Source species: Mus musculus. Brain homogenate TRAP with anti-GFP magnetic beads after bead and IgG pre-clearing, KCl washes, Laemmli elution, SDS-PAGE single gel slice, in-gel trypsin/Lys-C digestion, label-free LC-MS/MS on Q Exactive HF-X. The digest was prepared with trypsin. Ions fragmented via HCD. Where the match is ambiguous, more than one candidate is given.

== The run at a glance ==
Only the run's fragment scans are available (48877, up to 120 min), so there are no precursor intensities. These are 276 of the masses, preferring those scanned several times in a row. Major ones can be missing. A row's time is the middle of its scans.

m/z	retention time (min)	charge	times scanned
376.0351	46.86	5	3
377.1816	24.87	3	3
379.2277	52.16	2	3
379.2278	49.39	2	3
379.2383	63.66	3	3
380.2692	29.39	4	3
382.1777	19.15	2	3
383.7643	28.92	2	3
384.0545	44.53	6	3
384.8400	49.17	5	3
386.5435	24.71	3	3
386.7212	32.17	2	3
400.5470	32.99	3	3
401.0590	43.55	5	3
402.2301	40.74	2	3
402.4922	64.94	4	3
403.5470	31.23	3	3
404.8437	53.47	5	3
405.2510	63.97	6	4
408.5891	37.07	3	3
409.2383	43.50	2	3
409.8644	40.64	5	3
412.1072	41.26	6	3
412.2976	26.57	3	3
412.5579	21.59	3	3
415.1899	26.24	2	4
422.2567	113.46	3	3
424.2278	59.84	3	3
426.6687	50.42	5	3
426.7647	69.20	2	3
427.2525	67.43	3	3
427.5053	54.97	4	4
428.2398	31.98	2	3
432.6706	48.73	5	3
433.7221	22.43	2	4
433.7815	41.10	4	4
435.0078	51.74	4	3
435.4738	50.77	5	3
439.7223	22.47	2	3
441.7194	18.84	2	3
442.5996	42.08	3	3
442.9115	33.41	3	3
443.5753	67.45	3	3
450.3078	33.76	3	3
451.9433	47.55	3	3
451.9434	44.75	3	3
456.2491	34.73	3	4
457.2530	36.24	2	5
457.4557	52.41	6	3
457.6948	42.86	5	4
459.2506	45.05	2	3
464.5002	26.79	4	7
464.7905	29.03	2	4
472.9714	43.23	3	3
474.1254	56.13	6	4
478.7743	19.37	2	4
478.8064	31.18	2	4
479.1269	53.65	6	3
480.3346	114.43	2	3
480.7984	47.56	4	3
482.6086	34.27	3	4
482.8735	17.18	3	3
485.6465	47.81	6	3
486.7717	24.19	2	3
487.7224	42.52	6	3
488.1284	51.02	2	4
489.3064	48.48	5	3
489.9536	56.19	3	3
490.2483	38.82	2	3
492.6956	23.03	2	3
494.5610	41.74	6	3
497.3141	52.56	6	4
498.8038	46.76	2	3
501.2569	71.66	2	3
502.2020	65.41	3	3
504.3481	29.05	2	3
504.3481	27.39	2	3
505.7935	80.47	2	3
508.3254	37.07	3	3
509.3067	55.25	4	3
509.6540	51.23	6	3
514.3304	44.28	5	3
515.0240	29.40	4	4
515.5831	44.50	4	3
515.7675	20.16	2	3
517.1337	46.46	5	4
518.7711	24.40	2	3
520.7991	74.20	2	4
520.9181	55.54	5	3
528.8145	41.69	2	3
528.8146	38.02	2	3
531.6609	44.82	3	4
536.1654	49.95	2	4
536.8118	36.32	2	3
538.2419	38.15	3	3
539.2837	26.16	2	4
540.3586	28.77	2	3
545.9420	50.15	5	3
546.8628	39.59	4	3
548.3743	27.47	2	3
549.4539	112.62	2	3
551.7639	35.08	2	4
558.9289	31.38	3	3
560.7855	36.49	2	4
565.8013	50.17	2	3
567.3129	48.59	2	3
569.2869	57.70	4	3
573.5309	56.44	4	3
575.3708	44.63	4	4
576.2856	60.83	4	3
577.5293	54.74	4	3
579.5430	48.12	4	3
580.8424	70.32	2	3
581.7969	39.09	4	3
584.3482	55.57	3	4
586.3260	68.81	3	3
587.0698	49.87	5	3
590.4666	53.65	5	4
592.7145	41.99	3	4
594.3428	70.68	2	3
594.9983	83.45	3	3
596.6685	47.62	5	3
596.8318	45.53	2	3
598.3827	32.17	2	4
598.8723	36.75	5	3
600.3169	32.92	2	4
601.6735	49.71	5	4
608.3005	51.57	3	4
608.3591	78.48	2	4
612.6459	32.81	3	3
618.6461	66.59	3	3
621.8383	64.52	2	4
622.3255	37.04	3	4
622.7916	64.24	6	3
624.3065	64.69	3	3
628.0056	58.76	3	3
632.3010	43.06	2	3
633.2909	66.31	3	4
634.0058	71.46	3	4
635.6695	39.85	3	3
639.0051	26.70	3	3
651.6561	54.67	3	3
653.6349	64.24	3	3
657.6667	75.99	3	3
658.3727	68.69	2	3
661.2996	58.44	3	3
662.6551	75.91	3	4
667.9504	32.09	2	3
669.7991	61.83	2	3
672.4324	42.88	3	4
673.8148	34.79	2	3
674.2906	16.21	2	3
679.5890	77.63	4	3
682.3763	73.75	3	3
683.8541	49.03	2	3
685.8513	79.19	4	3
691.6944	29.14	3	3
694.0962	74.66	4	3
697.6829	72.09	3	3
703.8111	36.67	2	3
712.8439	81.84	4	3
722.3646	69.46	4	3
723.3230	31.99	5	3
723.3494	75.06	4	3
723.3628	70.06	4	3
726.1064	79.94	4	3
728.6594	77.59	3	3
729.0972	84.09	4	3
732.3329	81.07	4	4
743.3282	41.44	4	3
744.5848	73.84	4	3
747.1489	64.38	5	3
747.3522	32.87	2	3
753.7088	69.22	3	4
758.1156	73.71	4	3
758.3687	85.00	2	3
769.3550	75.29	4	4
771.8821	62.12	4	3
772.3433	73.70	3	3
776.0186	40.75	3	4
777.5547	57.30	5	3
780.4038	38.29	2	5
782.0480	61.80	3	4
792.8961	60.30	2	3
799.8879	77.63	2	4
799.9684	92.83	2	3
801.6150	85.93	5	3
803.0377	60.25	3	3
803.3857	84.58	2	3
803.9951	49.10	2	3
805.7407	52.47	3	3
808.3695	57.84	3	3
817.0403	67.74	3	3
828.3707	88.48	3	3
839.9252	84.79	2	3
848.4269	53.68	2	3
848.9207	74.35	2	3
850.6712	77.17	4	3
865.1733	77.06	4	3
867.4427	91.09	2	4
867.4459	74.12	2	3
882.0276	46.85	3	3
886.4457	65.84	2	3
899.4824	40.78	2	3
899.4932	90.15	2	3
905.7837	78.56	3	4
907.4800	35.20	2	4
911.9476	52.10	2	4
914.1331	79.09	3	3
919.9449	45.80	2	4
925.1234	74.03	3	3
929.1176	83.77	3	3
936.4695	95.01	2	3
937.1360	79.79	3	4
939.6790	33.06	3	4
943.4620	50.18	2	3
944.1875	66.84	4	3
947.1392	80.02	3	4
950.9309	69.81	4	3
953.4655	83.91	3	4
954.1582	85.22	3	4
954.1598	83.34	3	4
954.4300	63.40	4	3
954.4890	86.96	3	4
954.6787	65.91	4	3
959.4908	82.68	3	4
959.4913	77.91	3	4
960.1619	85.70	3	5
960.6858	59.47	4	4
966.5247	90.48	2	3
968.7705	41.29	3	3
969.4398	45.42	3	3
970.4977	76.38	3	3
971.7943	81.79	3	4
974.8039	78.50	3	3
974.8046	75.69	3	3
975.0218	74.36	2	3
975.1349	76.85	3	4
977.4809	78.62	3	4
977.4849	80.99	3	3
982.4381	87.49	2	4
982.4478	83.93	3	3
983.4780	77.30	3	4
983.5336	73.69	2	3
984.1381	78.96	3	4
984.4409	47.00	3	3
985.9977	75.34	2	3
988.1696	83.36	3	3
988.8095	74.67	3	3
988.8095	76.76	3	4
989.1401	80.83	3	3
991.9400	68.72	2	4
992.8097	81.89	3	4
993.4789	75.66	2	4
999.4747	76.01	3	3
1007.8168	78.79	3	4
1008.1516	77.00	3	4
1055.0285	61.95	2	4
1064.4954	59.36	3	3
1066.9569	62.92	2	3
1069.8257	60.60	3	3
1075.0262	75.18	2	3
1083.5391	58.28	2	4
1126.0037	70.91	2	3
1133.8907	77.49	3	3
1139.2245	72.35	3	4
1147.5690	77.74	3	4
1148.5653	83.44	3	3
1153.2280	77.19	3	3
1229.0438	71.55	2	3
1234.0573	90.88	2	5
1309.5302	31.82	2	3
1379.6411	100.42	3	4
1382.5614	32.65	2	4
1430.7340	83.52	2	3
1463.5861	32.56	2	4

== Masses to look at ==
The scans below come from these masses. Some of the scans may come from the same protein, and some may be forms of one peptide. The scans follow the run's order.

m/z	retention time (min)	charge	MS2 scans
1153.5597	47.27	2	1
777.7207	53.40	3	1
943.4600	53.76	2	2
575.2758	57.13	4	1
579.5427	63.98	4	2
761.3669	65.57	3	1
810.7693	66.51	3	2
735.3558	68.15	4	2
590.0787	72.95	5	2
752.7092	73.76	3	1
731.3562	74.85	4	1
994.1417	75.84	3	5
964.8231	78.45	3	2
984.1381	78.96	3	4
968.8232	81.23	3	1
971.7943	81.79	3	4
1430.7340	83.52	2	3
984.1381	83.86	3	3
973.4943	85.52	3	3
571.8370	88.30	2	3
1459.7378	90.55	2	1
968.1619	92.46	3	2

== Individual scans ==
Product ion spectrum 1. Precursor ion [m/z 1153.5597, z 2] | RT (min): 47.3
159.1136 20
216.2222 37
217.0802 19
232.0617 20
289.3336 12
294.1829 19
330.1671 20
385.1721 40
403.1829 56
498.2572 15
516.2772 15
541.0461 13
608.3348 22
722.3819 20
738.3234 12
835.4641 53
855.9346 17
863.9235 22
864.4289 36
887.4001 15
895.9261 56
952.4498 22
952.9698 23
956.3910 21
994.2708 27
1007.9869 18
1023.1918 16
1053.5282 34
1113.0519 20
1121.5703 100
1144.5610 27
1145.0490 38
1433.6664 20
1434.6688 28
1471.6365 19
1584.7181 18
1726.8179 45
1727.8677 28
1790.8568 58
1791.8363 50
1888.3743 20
First choice: SVSELPIM(+15.99)HQDW(+31.99)LNGKEFK - 40%
Ions assigned:
mz,ion
159.1136,a2+
217.0802,internal SE
294.1829,y2+
330.1671,internal SEL
385.1721,b4-H2O+
403.1829,b4+
498.2572,b5-H2O+
608.3348,y5+
722.3819,y6+
738.3234,internal PIM(+15.99)HQD
835.4641,y7+
863.9235,y14-CH4SO++
864.4289,y14-CH4SO++ isotope
887.4001,y14-NH3++
895.9261,y14++
1007.9869,y16-H2O++
1053.5282,y8+
1144.5610,p-H2O++
1145.0490,p-NH3++
1433.6664,y11+
1434.6688,y11+ isotope
1471.6365,b12+
1584.7181,b13+
1790.8568,y14+

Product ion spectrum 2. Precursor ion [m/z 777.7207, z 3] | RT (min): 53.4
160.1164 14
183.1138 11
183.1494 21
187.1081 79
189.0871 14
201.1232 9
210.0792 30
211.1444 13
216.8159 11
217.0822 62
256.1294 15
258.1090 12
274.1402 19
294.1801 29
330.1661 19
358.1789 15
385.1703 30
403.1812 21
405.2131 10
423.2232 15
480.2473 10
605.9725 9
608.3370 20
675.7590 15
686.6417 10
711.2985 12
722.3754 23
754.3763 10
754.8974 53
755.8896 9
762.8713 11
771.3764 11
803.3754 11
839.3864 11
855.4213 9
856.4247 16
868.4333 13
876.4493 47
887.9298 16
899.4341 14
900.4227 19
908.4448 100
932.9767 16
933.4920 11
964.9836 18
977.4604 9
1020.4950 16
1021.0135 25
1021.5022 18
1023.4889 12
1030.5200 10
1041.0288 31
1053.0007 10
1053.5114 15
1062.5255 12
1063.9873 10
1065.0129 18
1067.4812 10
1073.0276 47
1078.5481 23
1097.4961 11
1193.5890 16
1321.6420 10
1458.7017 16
First choice: SVSELPIM(+15.99)HQD(+57.02)WLNGKEFK - 55%
Ions assigned:
mz,ion
183.1494,internal LP-CO
187.1081,b2+
189.0871,internal SE-CO
211.1444,internal LP
217.0822,internal SE
256.1294,b3-H2O+
274.1402,b3+
294.1801,y2+
330.1661,internal SEL
358.1789,internal PIM(+15.99)
385.1703,b4-H2O+
403.1812,b4+
405.2131,y3-H2O+
423.2232,y3+
608.3370,y5+
722.3754,y6+
771.3764,y12-CH4SO++
803.3754,y12++
855.4213,b8-H2O+
876.4493,y14-CH4SO++
899.4341,y14-H2O++
908.4448,y14++
964.9836,y15++
1020.4950,y16-H2O++
1041.0288,y17-CH4SO++
1073.0276,y17++
1193.5890,y9+
1321.6420,y10+
1458.7017,y11+

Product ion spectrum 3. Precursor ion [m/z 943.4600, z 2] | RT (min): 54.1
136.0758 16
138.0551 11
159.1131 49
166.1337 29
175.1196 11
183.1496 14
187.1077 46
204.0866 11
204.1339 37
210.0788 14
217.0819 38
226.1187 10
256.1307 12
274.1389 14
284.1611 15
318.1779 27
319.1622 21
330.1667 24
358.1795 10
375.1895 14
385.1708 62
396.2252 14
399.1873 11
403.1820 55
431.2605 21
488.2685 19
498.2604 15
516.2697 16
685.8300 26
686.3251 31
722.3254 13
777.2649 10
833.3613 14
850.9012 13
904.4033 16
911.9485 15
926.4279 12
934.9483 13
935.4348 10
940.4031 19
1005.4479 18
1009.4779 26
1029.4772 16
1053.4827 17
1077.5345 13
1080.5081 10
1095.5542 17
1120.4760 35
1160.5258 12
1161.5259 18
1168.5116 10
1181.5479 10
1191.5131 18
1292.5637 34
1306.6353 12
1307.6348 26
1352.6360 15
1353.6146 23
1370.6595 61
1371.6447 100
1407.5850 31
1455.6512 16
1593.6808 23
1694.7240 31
First choice: SVSELPIMHQDW(+31.99)LNGK - 85%
Ions assigned:
mz,ion
159.1131,a2+
187.1077,b2+
204.1339,y2+
256.1307,b3-H2O+
274.1389,b3+
318.1779,y3+
330.1667,internal SEL
375.1895,a4+
385.1708,b4-H2O+
403.1820,b4+
431.2605,y4+
488.2685,a5+
498.2604,b5-H2O+
516.2697,b5+
685.8300,y11++
722.3254,internal PIMHQD
934.9483,p-NH3++
1029.4772,y8+
1160.5258,y9+
1352.6360,y11-H2O+
1353.6146,y11-NH3+
1370.6595,y11+
1455.6512,b12+

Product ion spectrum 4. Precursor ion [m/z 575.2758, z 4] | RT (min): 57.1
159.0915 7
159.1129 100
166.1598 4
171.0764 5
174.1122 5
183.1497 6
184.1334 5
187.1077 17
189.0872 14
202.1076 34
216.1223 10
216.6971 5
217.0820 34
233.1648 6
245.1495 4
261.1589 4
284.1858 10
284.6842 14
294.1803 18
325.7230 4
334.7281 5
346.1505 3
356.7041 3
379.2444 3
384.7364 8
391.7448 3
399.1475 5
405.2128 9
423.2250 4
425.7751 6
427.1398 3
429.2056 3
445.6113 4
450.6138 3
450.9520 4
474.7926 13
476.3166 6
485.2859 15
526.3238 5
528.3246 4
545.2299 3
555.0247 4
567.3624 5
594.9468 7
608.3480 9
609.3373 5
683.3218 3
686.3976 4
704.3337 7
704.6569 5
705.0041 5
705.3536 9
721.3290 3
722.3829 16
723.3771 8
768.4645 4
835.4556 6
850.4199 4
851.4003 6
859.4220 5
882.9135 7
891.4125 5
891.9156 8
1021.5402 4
First choice: SVSELPIM(+15.99)HQDWLNGKEFK with an aluminium ion in place of three protons (+23.958 Da); the site is not settled - 35%
Ions assigned:
mz,ion
159.0915,imm(W)
159.1129,a2+
187.1077,b2+
294.1803,y2+
399.1475,a4+
405.2128,y3-H2O+
423.2250,y3+
427.1398,b4+
429.2056,internal NGKE
608.3480,y5+
704.6569,y17+++
705.3536,y6-NH3+
722.3829,y6+
835.4556,y7+
1021.5402,y8+

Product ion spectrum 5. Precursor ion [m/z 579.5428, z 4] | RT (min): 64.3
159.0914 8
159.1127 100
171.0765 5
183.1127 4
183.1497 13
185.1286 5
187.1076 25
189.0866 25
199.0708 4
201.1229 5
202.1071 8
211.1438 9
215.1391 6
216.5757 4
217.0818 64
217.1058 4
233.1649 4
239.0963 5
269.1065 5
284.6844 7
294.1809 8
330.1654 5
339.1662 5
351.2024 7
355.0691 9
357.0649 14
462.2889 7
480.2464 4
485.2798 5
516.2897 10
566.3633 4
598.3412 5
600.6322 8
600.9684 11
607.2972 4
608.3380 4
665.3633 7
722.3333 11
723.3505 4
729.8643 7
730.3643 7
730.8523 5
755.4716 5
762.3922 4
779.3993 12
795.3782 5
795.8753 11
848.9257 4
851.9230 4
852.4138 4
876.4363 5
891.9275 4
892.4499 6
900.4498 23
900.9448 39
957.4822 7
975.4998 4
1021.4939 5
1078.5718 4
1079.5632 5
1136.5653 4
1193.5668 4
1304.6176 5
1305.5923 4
First choice: SVSELPIMHQDWLNGKE(+57.02)FK - 65%
Ions assigned:
mz,ion
159.0914,imm(W)
159.1127,a2+
187.1076,b2+
294.1809,y2+
330.1654,internal SEL
480.2464,y3+
600.6322,y14+++
600.9684,y14+++ isotope
607.2972,internal PIMHQ
608.3380,y4+
665.3633,y5+
722.3333,internal PIMHQD
729.8643,y11++
730.3643,y11++ isotope
762.3922,y6-NH3+
779.3993,y6+
795.3782,y12++
851.9230,y13++
891.9275,y14-NH3++
900.4498,y14++
900.9448,y14++ isotope
1021.4939,y16++
1078.5718,y8+
1304.6176,y10-NH3+

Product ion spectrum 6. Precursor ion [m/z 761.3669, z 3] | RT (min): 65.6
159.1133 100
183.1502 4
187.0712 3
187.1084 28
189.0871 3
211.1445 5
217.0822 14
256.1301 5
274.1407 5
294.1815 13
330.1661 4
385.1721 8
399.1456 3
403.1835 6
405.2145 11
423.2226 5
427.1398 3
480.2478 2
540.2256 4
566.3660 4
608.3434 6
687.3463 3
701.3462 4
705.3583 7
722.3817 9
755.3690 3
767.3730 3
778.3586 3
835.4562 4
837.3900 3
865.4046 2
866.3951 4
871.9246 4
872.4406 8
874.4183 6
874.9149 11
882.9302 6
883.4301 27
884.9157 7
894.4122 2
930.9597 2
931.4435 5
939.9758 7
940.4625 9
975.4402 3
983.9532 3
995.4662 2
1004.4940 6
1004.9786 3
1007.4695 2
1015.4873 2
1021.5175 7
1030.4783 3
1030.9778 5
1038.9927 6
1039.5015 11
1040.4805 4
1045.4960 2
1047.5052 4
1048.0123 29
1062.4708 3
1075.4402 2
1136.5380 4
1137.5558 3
First choice: SVSELPIMHQDWLNGKEFK with an aluminium ion in place of three protons (+23.958 Da) (unlocalised) - 90%
Ions assigned:
mz,ion
159.1133,a2+
183.1502,internal LP-CO
187.1084,b2+
211.1445,internal LP
256.1301,b3-H2O+
274.1407,b3+
294.1815,y2+
399.1456,a4+
405.2145,y3-H2O+
423.2226,y3+
427.1398,b4+
540.2256,b5+
608.3434,y5+
701.3462,y11++
705.3583,y6-NH3+
722.3817,y6+
755.3690,p-H2O+++
835.4562,y7+
866.3951,b15++
871.9246,y14++
1004.9786,y16++
1039.5015,y17-H2O++

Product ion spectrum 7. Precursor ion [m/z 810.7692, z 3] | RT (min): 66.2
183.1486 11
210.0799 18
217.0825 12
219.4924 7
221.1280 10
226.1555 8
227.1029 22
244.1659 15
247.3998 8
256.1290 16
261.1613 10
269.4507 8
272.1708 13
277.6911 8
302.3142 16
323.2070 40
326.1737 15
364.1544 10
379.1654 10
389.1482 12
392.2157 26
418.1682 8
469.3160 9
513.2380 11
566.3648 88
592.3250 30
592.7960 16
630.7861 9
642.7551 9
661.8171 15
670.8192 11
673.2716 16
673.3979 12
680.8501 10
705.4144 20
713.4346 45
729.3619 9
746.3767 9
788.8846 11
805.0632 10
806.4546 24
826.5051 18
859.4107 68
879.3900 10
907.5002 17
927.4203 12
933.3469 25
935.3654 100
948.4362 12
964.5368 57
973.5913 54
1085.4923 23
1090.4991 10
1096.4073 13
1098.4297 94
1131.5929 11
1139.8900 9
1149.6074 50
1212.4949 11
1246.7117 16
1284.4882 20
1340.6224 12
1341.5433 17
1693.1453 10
First choice: KPC(+57.02)IC(+57.02)TVPEVSSVFIFPPKPK - 99%
Ions assigned:
mz,ion
226.1555,b2+
244.1659,y2+
323.2070,internal PPK
326.1737,internal VPE
469.3160,y4+
566.3648,y5+
592.7960,b10++
670.8192,b12-H2O++
673.3979,y12++
713.4346,y6+
729.3619,b13++
826.5051,y7+
859.4107,b7+
973.5913,y8+
1085.4923,b9+
1246.7117,y11+
1340.6224,b12-H2O+

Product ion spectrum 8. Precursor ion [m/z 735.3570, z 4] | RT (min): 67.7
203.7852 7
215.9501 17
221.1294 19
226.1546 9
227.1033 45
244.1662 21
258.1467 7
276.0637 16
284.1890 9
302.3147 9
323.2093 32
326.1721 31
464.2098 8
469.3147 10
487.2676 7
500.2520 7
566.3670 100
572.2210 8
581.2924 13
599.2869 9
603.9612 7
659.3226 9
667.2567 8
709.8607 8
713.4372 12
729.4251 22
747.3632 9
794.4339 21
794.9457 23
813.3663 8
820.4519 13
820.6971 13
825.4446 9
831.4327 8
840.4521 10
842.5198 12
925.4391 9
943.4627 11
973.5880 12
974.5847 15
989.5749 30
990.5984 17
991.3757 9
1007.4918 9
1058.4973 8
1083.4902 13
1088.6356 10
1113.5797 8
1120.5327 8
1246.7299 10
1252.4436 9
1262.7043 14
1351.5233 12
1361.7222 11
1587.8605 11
First choice: none found

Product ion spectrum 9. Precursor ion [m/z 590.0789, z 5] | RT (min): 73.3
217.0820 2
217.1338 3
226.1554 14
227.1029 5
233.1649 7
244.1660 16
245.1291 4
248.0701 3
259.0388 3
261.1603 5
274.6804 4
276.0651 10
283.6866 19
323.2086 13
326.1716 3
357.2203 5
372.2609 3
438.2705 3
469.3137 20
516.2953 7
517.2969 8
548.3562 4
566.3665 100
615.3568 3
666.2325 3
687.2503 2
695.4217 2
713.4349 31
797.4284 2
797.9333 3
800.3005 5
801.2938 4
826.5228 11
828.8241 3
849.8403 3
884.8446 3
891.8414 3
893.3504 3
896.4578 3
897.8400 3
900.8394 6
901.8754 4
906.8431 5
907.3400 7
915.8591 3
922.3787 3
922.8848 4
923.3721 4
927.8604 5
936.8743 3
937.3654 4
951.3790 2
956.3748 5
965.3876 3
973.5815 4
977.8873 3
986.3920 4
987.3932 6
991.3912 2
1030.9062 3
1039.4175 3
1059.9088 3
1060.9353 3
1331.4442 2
First choice: DC(+57.02)GC(+57.02)KPC(+57.02)IC(+57.02)TVPEVSSVFIFPPKPK with an aluminium ion in place of three protons (+23.958 Da); the site is not settled - 40%
Ions assigned:
mz,ion
217.1338,internal FP-CO
226.1554,y2-H2O+
233.1649,internal FI-CO
244.1660,y2+
245.1291,internal FP
248.0701,a2+
261.1603,internal FI
276.0651,b2+
283.6866,y5++
323.2086,internal PPK
357.2203,y6++
372.2609,y3+
469.3137,y4+
566.3665,y5+
615.3568,y11-NH3++
713.4349,y6+
801.2938,b13++
826.5228,y7+
973.5815,y8+
987.3932,b17++
1060.9353,b18++

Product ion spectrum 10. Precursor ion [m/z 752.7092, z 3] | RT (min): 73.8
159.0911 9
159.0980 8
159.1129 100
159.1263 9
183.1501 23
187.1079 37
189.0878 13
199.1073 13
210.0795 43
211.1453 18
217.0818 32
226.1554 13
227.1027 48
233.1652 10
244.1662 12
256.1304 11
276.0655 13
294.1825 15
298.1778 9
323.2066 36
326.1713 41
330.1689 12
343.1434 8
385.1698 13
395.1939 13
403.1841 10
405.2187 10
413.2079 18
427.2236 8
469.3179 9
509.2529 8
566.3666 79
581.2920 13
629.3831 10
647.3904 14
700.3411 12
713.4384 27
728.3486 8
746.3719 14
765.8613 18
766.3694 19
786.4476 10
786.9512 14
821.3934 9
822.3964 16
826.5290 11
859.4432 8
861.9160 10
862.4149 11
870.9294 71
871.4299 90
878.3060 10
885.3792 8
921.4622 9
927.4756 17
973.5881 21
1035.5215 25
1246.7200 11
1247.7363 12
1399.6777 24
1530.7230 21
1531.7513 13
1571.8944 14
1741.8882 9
First choice: SVSELPIMHQDW(+15.99)LNGKE(-18.01)FK - 25%; else SVSELPIMH(+15.99)QDWLNGKE(-18.01)FK - 15%
Ions assigned (first sequence):
mz,ion
159.0911,imm(W)
159.1129,a2+
187.1079,b2+
256.1304,b3-H2O+
294.1825,y2+
330.1689,internal SEL
385.1698,b4-H2O+
403.1841,b4+
405.2187,y3+
427.2236,internal SELP
700.3411,y11++
765.8613,y12++
766.3694,y12++ isotope
822.3964,y13++
861.9160,y14-H2O++
862.4149,b15++
870.9294,y14++
871.4299,y14++ isotope
927.4756,y15++
1035.5215,y17++
1399.6777,y11+
1530.7230,y12+

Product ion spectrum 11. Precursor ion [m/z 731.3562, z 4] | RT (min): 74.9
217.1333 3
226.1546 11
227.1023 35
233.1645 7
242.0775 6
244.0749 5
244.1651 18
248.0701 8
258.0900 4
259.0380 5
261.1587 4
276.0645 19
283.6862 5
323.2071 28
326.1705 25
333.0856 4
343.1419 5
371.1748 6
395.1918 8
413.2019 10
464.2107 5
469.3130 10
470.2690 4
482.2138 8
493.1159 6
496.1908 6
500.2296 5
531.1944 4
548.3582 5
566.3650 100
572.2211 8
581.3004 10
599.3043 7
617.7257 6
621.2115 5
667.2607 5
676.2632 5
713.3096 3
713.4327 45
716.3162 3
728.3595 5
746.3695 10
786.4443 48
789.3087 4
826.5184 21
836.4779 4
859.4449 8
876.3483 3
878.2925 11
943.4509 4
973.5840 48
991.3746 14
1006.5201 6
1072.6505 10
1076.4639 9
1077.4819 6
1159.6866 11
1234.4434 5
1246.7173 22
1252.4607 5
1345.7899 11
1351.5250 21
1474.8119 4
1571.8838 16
Relative to scan 7, this peptide measures about 492.11 Da heavier. Recurring here: scan 7's y2+, y4+, y5+, y6+, y7+, y8+ and y11+. Shifted by that mass: that scan's b7+ to 1351.5250 (b11+ here).
First choice: DC(+57.02)GC(+57.02)KPC(+57.02)IC(+57.02)TVPEVSSVFIFPPKPK - 99%
Ions assigned:
mz,ion
226.1546,y2-H2O+
227.1023,internal PE
233.1645,internal FI-CO
244.1651,y2+
248.0701,a2+
258.0900,internal PC(+57.02)
261.1587,internal FI
276.0645,b2+
283.6862,y5++
323.2071,internal PPK
326.1705,internal VPE
333.0856,b3+
371.1748,internal PC(+57.02)I
413.2019,internal PEVS
469.3130,y4+
493.1159,b4+
496.1908,b8++
566.3650,y5+
599.3043,internal PEVSSV
617.7257,b10-H2O++
621.2115,b5+
667.2607,b11-H2O++
676.2632,b11++
713.4327,y6+
786.4443,y14++
789.3087,b13++
826.5184,y7+
878.2925,b7+
973.5840,y8+
991.3746,b8+
1072.6505,y9+
1159.6866,y10+
1234.4434,b10-H2O+
1246.7173,y11+
1252.4607,b10+
1345.7899,y12+
1351.5250,b11+
1571.8838,y14+

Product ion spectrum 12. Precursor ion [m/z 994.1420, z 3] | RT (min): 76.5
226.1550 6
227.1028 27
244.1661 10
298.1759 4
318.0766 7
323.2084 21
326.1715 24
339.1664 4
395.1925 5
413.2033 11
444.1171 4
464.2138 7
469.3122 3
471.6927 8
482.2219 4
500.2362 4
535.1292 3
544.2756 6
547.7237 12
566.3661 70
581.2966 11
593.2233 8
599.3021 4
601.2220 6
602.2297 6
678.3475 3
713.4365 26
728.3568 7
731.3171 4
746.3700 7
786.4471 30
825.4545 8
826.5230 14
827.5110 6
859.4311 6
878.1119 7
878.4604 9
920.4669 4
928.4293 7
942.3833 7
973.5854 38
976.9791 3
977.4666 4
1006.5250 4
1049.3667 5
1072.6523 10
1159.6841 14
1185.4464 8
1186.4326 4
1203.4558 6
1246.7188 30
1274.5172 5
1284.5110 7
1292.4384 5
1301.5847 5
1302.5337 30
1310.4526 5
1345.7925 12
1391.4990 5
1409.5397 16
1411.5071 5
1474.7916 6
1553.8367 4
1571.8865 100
Relative to scan 11, this peptide measures about 58.01 Da heavier. Recurring here: scan 11's y7+, y8+, y9+, y10+, y11+, y12+, y14+ and y14++. Shifted by that mass: scan 11's b8+ to 1049.3667, b10+ to 1310.4526, b11+ to 1409.5397.
First choice: DC(+57.02)GC(+57.02)K(+58.01)PC(+57.02)IC(+57.02)TVPEVSSVFIFPPKPK - 65%
Ions assigned:
mz,ion
226.1550,y2-H2O+
227.1028,internal PE
244.1661,y2+
298.1759,internal TVP
323.2084,internal PPK
326.1715,internal VPE
413.2033,internal PEVS
469.3122,y4+
500.2362,internal PEVSS
566.3661,y5+
599.3021,internal PEVSSV
713.4365,y6+
731.3171,internal PC(+57.02)IC(+57.02)TV
786.4471,y14++
826.5230,y7+
973.5854,y8+
1049.3667,b8+
1072.6523,y9+
1159.6841,y10+
1246.7188,y11+
1292.4384,b10-H2O+
1310.4526,b10+
1345.7925,y12+
1391.4990,b11-H2O+
1409.5397,b11+
1571.8865,y14+

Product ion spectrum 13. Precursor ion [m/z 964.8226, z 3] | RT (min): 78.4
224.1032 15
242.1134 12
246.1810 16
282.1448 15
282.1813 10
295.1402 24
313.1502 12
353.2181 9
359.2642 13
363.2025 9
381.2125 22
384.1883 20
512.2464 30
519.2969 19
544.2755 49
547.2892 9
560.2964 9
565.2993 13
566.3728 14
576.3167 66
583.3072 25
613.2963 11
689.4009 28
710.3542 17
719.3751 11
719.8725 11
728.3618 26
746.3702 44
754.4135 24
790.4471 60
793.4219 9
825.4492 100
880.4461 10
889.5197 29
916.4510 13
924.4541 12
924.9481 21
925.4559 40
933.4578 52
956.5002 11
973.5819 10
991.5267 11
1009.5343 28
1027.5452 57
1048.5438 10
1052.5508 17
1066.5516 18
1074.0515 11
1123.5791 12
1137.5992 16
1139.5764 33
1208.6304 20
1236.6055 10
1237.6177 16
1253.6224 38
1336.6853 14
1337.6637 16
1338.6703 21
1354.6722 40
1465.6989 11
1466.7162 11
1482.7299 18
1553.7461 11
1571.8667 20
First choice: no confident match

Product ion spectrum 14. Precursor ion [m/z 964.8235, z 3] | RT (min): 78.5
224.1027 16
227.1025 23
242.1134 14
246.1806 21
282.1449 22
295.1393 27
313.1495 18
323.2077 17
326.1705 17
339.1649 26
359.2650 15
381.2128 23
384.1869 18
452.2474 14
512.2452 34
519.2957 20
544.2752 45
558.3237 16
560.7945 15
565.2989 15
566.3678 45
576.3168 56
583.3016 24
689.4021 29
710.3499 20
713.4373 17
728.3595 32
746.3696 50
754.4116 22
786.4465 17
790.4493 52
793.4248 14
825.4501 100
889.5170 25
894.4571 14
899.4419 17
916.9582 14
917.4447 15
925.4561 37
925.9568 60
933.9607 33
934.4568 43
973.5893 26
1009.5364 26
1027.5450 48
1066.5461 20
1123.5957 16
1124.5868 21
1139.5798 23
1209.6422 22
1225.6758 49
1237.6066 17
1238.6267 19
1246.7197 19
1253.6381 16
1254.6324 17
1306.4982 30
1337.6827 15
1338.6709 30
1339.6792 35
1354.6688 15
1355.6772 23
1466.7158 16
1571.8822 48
First choice: unassigned

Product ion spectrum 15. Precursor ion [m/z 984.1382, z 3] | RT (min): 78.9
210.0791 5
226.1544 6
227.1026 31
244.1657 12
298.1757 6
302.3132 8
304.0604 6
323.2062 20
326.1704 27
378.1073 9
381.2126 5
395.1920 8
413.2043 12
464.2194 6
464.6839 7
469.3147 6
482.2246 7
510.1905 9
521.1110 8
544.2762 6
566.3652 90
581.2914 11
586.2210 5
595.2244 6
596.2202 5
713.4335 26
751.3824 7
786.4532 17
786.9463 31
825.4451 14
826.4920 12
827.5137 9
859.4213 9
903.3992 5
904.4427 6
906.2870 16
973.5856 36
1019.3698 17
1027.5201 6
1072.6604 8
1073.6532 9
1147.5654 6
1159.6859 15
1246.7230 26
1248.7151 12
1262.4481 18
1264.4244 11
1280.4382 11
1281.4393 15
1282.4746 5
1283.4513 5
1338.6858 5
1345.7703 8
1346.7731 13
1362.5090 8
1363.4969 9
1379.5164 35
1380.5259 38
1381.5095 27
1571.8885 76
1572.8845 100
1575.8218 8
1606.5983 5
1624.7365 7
Relative to scan 11, this peptide measures about 28.00 Da heavier. Shared peaks include scan 11's y6+, y8+, y9+, y10+, y11+, y12+, y14+ and y14++. Shifted by that mass, divided by the ion's charge: that scan's b2+ to 304.0604, b4+ to 521.1110, b7+ to 906.2870, b8+ to 1019.3698, b8++ to 510.1905.
First choice: (+27.99)-DC(+57.02)GC(+57.02)KPC(+57.02)IC(+57.02)TVPEVSSVFIFPPKPK - 75%
Ions assigned:
mz,ion
226.1544,y2-H2O+
227.1026,internal PE
244.1657,y2+
298.1757,internal TVP
304.0604,b2+
323.2062,internal PPK
326.1704,internal VPE
413.2043,internal PEVS
469.3147,y4+
510.1905,b8++
521.1110,b4+
566.3652,y5+
713.4335,y6+
786.4532,y14++
906.2870,b7+
973.5856,y8+
1019.3698,b8+
1072.6604,y9+
1159.6859,y10+
1246.7230,y11+
1262.4481,b10-H2O+
1280.4382,b10+
1281.4393,b10+ isotope
1345.7703,y12+
1346.7731,y12+ isotope
1362.5090,b11-NH3+
1379.5164,b11+
1380.5259,b11+ isotope
1571.8885,y14+
1572.8845,y14+ isotope

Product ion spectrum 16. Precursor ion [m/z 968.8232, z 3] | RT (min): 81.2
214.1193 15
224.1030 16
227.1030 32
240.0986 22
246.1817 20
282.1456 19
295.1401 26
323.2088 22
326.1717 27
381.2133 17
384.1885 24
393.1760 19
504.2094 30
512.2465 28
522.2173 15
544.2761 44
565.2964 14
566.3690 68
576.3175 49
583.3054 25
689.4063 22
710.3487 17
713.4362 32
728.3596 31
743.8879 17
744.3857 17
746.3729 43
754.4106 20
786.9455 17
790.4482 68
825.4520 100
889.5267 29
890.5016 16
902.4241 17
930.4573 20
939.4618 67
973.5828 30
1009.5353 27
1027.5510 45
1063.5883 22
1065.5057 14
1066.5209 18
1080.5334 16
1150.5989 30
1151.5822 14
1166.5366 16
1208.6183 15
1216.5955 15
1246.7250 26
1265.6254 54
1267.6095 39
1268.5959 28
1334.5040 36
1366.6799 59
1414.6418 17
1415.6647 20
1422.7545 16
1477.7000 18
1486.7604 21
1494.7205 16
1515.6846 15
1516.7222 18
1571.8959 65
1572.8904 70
First choice: TTPPSVYPLAPGSAAQTNS(+27.99)M(+15.99)VTLGC(+57.02)LVK - 40%
Ions assigned:
mz,ion
246.1817,y2+
282.1456,b3-H2O+
381.2133,internal PPSV
384.1885,internal PGSAA
512.2465,internal PGSAAQ
544.2761,internal PPSVY
565.2964,b6-H2O+
576.3175,y5+
583.3054,b6+
689.4063,y6+
728.3596,b7-H2O+
746.3729,b7+
790.4482,y7+
889.5267,y8+
930.4573,y18-H2O++
939.4618,y18++
1009.5353,b10-H2O+
1027.5510,b10+
1151.5822,y10+
1265.6254,y11+
1366.6799,y12+
1477.7000,y13-NH3+
1494.7205,y13+

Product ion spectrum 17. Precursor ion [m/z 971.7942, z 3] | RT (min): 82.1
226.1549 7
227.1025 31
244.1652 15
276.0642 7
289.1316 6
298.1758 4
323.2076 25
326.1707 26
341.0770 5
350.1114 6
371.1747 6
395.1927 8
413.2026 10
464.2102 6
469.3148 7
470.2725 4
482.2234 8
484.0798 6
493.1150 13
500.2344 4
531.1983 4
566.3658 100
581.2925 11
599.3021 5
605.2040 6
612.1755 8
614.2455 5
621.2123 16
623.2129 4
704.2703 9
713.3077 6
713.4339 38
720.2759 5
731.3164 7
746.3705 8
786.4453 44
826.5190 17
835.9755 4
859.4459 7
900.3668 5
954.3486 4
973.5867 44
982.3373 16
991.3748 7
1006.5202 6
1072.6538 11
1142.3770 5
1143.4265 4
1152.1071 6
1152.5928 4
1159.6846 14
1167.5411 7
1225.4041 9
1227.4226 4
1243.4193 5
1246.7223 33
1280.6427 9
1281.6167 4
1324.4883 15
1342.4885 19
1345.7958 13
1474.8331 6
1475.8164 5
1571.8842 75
Against scan 11, the neutral mass is about 9.03 Da lighter. Shared peaks include scan 11's y7+, y8+, y9+, y10+, y11+, y12+, y14+ and y14++. Shifted by that mass: scan 11's b4+ to 484.0798, b5+ to 612.1755, b8+ to 982.3373, b10+ to 1243.4193, b11+ to 1342.4885.
First choice: DC(+57.02)GC(+47.98)KPC(+57.02)IC(+57.02)TVPEVSSVFIFPPKPK - 90%
Ions assigned:
mz,ion
226.1549,y2-H2O+
227.1025,internal PE
244.1652,y2+
276.0642,b2+
298.1758,internal TVP
323.2076,internal PPK
326.1707,internal VPE
371.1747,internal PC(+57.02)I
413.2026,internal PEVS
469.3148,y4+
470.2725,internal FPPK
484.0798,b4+
500.2344,internal PEVSS
566.3658,y5+
599.3021,internal PEVSSV
612.1755,b5+
713.4339,y6+
720.2759,b12++
731.3164,internal PC(+57.02)IC(+57.02)TV
786.4453,y14++
826.5190,y7+
835.9755,y15++
954.3486,a8+
973.5867,y8+
982.3373,b8+
1072.6538,y9+
1142.3770,b9+
1159.6846,y10+
1225.4041,b10-H2O+
1243.4193,b10+
1246.7223,y11+
1324.4883,b11-H2O+
1342.4885,b11+
1345.7958,y12+
1474.8331,y13+
1571.8842,y14+

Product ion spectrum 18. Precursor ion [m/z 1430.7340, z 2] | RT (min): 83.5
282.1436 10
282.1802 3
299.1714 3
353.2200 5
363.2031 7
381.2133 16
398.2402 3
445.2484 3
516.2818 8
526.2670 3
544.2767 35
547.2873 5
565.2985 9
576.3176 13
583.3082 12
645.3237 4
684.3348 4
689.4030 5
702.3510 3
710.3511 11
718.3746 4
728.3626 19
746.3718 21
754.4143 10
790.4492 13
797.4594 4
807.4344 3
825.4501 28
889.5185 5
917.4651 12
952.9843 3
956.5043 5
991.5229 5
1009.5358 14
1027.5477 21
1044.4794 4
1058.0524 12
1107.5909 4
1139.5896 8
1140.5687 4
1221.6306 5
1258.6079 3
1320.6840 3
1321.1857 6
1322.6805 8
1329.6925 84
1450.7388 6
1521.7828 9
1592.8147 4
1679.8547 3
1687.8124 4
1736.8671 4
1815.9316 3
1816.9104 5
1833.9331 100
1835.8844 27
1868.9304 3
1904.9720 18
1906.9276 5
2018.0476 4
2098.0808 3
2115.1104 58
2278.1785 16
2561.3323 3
First choice: TTPPSVYPLAPGSAAQTNSMVTLGC(+57.02)LVK - 99%
Ions assigned:
mz,ion
282.1436,b3-H2O+
282.1802,internal PLA
381.2133,internal PPSV
445.2484,internal YPLA
544.2767,internal PPSVY
565.2985,b6-H2O+
576.3176,y5+
583.3082,b6+
689.4030,y6+
718.3746,a7+
728.3626,b7-H2O+
746.3718,b7+
790.4492,y7+
889.5185,y8+
917.4651,y18++
952.9843,y19++
956.5043,b9+
1009.5358,y20++
1027.5477,b10+
1058.0524,y21++
1107.5909,y10+
1139.5896,y22++
1221.6306,y11+
1320.6840,y26-H2O++
1321.1857,y26-NH3++
1322.6805,y12+
1329.6925,y26++
1450.7388,y13+
1521.7828,y14+
1592.8147,y15+
1679.8547,y16+
1736.8671,y17+
1815.9316,y18-H2O+
1816.9104,y18-NH3+
1833.9331,y18+
1904.9720,y19+
2018.0476,y20+
2098.0808,y21-NH3+
2115.1104,y21+
2278.1785,y22+
2561.3323,y25+

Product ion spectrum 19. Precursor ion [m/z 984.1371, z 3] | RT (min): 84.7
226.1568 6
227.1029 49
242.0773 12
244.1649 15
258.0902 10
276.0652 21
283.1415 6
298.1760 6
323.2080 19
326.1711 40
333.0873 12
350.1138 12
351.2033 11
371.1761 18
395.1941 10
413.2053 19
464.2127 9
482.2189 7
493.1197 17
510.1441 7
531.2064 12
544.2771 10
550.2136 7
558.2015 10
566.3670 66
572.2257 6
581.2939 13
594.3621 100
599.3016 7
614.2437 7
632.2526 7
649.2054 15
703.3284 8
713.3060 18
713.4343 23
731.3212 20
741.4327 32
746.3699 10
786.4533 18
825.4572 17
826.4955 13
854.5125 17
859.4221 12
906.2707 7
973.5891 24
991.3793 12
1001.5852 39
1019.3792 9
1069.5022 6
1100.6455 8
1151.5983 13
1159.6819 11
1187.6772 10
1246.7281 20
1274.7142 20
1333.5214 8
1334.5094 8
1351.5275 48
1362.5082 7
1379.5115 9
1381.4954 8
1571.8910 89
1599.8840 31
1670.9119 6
Compared with scan 11, this peptide measures about 27.99 Da heavier. Recurring here: that scan's b2+, b3+, b4+, b8+, b11+ and y2+. Shifted by that mass: scan 11's y5+ to 594.3621, y6+ to 741.4327, y7+ to 854.5125, y8+ to 1001.5852, y9+ to 1100.6455.
First choice: DC(+57.02)GC(+57.02)KPC(+57.02)IC(+57.02)TVPEVSSVFIFPPK(+27.99)PK - 80%; else DC(+57.02)GC(+57.02)K(+27.99)PC(+57.02)IC(+57.02)TVPEVSSVFIFPPKPK - 5%
Ions assigned (first sequence):
mz,ion
226.1568,y2-H2O+
244.1649,y2+
276.0652,b2+
298.1760,internal TVP
326.1711,internal VPE
333.0873,b3+
351.2033,internal PPK(+27.99)
371.1761,internal PC(+57.02)I
413.2053,internal PEVS
493.1197,b4+
531.2064,internal PC(+57.02)IC(+57.02)
594.3621,y5+
599.3016,internal PEVSSV
632.2526,internal PC(+57.02)IC(+57.02)T
731.3212,internal PC(+57.02)IC(+57.02)TV
741.4327,y6+
854.5125,y7+
991.3793,b8+
1001.5852,y8+
1100.6455,y9+
1187.6772,y10+
1274.7142,y11+
1333.5214,b11-H2O+
1334.5094,b11-NH3+
1351.5275,b11+
1599.8840,y14+

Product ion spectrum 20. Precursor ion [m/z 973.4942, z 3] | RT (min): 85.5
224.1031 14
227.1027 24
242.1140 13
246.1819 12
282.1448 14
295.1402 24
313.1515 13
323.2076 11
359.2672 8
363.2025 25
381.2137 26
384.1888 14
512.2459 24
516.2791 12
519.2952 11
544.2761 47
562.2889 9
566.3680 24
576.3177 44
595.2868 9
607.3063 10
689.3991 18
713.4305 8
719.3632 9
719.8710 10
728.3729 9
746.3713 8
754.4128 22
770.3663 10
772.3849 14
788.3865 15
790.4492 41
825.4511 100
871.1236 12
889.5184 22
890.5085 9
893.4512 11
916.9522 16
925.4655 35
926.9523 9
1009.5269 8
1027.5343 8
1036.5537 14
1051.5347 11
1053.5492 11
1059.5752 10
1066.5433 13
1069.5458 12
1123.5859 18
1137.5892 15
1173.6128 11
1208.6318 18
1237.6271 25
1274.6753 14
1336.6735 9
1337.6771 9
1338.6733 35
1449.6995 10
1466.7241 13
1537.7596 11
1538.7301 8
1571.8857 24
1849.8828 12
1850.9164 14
Against scan 18, the neutral mass is about 58.01 Da heavier. Shared peaks include that scan's y5+, y6+, y7+ and y8+.
First choice: (+42.01)-TTPPSVYPLAPGSAAQTNSM(+15.99)VTLGC(+57.02)LVK - 65%
Ions assigned:
mz,ion
224.1031,internal PGS-H2O
227.1027,b2-H2O+
242.1140,internal PGS
246.1819,y2+
282.1448,internal PPS
313.1515,internal APGS
359.2672,y3+
381.2137,internal PPSV
384.1888,internal PGSAA
512.2459,internal PGSAAQ
519.2952,y4+
544.2761,internal PPSVY
562.2889,y10++
576.3177,y5+
607.3063,b6-H2O+
689.3991,y6+
770.3663,b7-H2O+
788.3865,b7+
790.4492,y7+
889.5184,y8+
916.9522,y18-NH3++
925.4655,y18++
1036.5537,y9+
1051.5347,b10-H2O+
1069.5458,b10+
1123.5859,y10+
1237.6271,y11+
1274.6753,y12-CH4SO+
1337.6771,y26++
1338.6733,y12+
1449.6995,y13-NH3+
1466.7241,y13+
1537.7596,y14+
1849.8828,y18+

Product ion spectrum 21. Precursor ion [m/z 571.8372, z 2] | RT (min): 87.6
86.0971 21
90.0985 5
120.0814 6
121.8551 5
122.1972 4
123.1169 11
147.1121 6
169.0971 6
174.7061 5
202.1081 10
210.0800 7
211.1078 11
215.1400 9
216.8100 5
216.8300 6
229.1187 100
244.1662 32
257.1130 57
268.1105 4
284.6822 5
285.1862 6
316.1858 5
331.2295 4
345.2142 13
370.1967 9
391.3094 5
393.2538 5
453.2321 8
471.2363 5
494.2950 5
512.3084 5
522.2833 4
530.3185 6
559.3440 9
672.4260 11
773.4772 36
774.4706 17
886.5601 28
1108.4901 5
First choice: (+42.01)-DVLTITLTPK - 85%
Ions assigned:
mz,ion
86.0971,imm(L/I)
147.1121,y1+
215.1400,internal LT
229.1187,a2+
244.1662,y2+
257.1130,b2+
316.1858,internal TIT
345.2142,y3+
370.1967,b3+
453.2321,b4-H2O+
471.2363,b4+
559.3440,y5+
672.4260,y6+
773.4772,y7+
886.5601,y8+

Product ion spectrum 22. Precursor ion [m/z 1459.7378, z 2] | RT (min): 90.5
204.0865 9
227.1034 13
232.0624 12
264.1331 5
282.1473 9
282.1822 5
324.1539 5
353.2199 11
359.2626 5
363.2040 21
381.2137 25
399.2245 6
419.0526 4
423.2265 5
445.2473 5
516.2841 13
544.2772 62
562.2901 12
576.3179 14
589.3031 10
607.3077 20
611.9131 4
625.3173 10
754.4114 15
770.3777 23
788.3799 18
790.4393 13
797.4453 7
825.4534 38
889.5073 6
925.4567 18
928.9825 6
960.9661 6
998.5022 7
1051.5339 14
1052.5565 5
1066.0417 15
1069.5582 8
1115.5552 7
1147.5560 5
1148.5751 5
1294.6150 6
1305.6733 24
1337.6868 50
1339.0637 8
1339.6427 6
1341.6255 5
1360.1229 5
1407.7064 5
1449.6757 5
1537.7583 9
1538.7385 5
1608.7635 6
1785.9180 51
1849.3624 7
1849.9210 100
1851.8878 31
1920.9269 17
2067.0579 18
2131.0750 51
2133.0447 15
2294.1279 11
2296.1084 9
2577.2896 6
First choice: (+42.01)-TTPPSVYPLAPGSAAQTNSM(+15.99)VTLGC(+57.02)LVK - 25%
Ions assigned:
mz,ion
227.1034,b2-H2O+
324.1539,b3-H2O+
359.2626,y3+
381.2137,internal PPSV
544.2772,internal PPSVY
576.3179,y5+
607.3077,b6-H2O+
625.3173,b6+
770.3777,b7-H2O+
788.3799,b7+
790.4393,y7+
889.5073,y8+
925.4567,y18++
960.9661,y19++
998.5022,b9+
1051.5339,b10-H2O+
1066.0417,y21++
1069.5582,b10+
1147.5560,y22++
1148.5751,b11-H2O+
1305.6733,y26-CH4SO++
1337.6868,y26++
1449.6757,y13-NH3+
1537.7583,y14+
1849.9210,y18+
1920.9269,y19+
2131.0750,y21+
2294.1279,y22+
2577.2896,y25+

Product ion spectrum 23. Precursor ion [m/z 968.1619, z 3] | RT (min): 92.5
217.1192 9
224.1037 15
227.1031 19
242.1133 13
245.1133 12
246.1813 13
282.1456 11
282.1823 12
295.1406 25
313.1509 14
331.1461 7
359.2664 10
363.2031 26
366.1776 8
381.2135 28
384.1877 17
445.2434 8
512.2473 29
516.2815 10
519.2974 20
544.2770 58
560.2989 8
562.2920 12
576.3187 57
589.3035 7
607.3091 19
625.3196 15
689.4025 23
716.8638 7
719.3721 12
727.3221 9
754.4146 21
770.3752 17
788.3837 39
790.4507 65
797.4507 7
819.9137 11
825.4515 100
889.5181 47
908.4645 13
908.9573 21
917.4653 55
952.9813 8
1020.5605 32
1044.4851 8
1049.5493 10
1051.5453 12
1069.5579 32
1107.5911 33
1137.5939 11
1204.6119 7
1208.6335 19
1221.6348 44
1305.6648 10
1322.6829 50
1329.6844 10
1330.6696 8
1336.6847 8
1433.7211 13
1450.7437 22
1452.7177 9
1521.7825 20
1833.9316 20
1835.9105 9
Compared with scan 18, the neutral mass is about 42.01 Da heavier. Recurring here: that scan's y11+, y12+, y13+, y14+, y18+, y18++, y19++ and y26++. Moved by the same mass: that scan's b6+ to 625.3196, b7+ to 788.3837, b10+ to 1069.5579.
First choice: (+42.01)-TTPPSVYPLAPGSAAQTNSMVTLGC(+57.02)LVK - 75%
Ions assigned:
mz,ion
217.1192,a2+
224.1037,internal PGS-H2O
227.1031,b2-H2O+
242.1133,internal PGS
245.1133,b2+
246.1813,y2+
282.1456,internal PPS
282.1823,internal PLA
313.1509,internal APGS
331.1461,internal LGC(+57.02)
359.2664,y3+
381.2135,internal PPSV
384.1877,internal PGSAA
445.2434,internal YPLA
512.2473,internal PGSAAQ
519.2974,y4+
544.2770,internal PPSVY
576.3187,y5+
607.3091,b6-H2O+
625.3196,b6+
689.4025,y6+
716.8638,y13-H2O++
770.3752,b7-H2O+
788.3837,b7+
790.4507,y7+
889.5181,y8+
908.4645,y18-H2O++
908.9573,y18-NH3++
917.4653,y18++
952.9813,y19++
1020.5605,y9+
1051.5453,b10-H2O+
1069.5579,b10+
1107.5911,y10+
1204.6119,y11-NH3+
1221.6348,y11+
1305.6648,y12-NH3+
1322.6829,y12+
1329.6844,y26++
1433.7211,y13-NH3+
1450.7437,y13+
1521.7825,y14+
1833.9316,y18+

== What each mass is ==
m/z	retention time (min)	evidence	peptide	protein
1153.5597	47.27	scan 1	SVSELPIM(+15.99)HQDW(+31.99)LNGKEFK (only a guess)	Ighg1, if the peptide is right
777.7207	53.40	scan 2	SVSELPIM(+15.99)HQD(+57.02)WLNGKEFK (uncertain)	Ighg1, if the peptide is right
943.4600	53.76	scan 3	SVSELPIMHQDW(+31.99)LNGK	Ighg1
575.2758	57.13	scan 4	SVSELPIM(+15.99)HQDWLNGKEFK, carrying an aluminium ion in place of three protons (+23.958 Da) at an undetermined site (only a guess)	Ighg1, if the peptide is right
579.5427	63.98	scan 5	SVSELPIMHQDWLNGKE(+57.02)FK (uncertain)	Ighg1, if the peptide is right
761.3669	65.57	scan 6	SVSELPIMHQDWLNGKEFK, carrying an aluminium ion in place of three protons (+23.958 Da) at an undetermined site	Ighg1
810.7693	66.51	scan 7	KPC(+57.02)IC(+57.02)TVPEVSSVFIFPPKPK	Ighg1
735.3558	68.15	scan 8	unlabelled	-
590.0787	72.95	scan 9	DC(+57.02)GC(+57.02)KPC(+57.02)IC(+57.02)TVPEVSSVFIFPPKPK, carrying an aluminium ion in place of three protons (+23.958 Da) at an undetermined site (only a guess)	Ighg1, if the peptide is right
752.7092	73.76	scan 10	SVSELPIMHQDW(+15.99)LNGKE(-18.01)FK (only a guess)	Ighg1, if the peptide is right
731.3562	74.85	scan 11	DC(+57.02)GC(+57.02)KPC(+57.02)IC(+57.02)TVPEVSSVFIFPPKPK	Ighg1
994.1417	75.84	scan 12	DC(+57.02)GC(+57.02)K(+58.01)PC(+57.02)IC(+57.02)TVPEVSSVFIFPPKPK (uncertain)	Ighg1, if the peptide is right
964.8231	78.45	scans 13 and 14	unlabelled	-
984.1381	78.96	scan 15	(+27.99)-DC(+57.02)GC(+57.02)KPC(+57.02)IC(+57.02)TVPEVSSVFIFPPKPK (uncertain)	Ighg1, if the peptide is right
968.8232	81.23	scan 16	TTPPSVYPLAPGSAAQTNS(+27.99)M(+15.99)VTLGC(+57.02)LVK (only a guess)	Ighg1, if the peptide is right
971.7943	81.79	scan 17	DC(+57.02)GC(+47.98)KPC(+57.02)IC(+57.02)TVPEVSSVFIFPPKPK	Ighg1
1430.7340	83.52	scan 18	TTPPSVYPLAPGSAAQTNSMVTLGC(+57.02)LVK	Ighg1
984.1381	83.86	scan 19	DC(+57.02)GC(+57.02)KPC(+57.02)IC(+57.02)TVPEVSSVFIFPPK(+27.99)PK (site uncertain)	Ighg1
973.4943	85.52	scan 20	(+42.01)-TTPPSVYPLAPGSAAQTNSM(+15.99)VTLGC(+57.02)LVK (uncertain)	Ighg1, if the peptide is right
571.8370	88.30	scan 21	(+42.01)-DVLTITLTPK	Ighg1
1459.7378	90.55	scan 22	(+42.01)-TTPPSVYPLAPGSAAQTNSM(+15.99)VTLGC(+57.02)LVK (only a guess)	Ighg1, if the peptide is right
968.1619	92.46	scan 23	(+42.01)-TTPPSVYPLAPGSAAQTNSMVTLGC(+57.02)LVK (uncertain)	Ighg1, if the peptide is right

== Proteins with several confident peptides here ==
- Scans 3, 6, 7, 11, 17, 18, 19 and 21: 6 peptides of Ig gamma-1 chain C region secreted form (Ighg1, P01868). These scans cover residues 3-30, 101-135 and 179-197 of its 324 residues. Scans 1, 2, 4, 5, 9, 10, 12, 15, 16, 20, 22 and 23 may belong here too.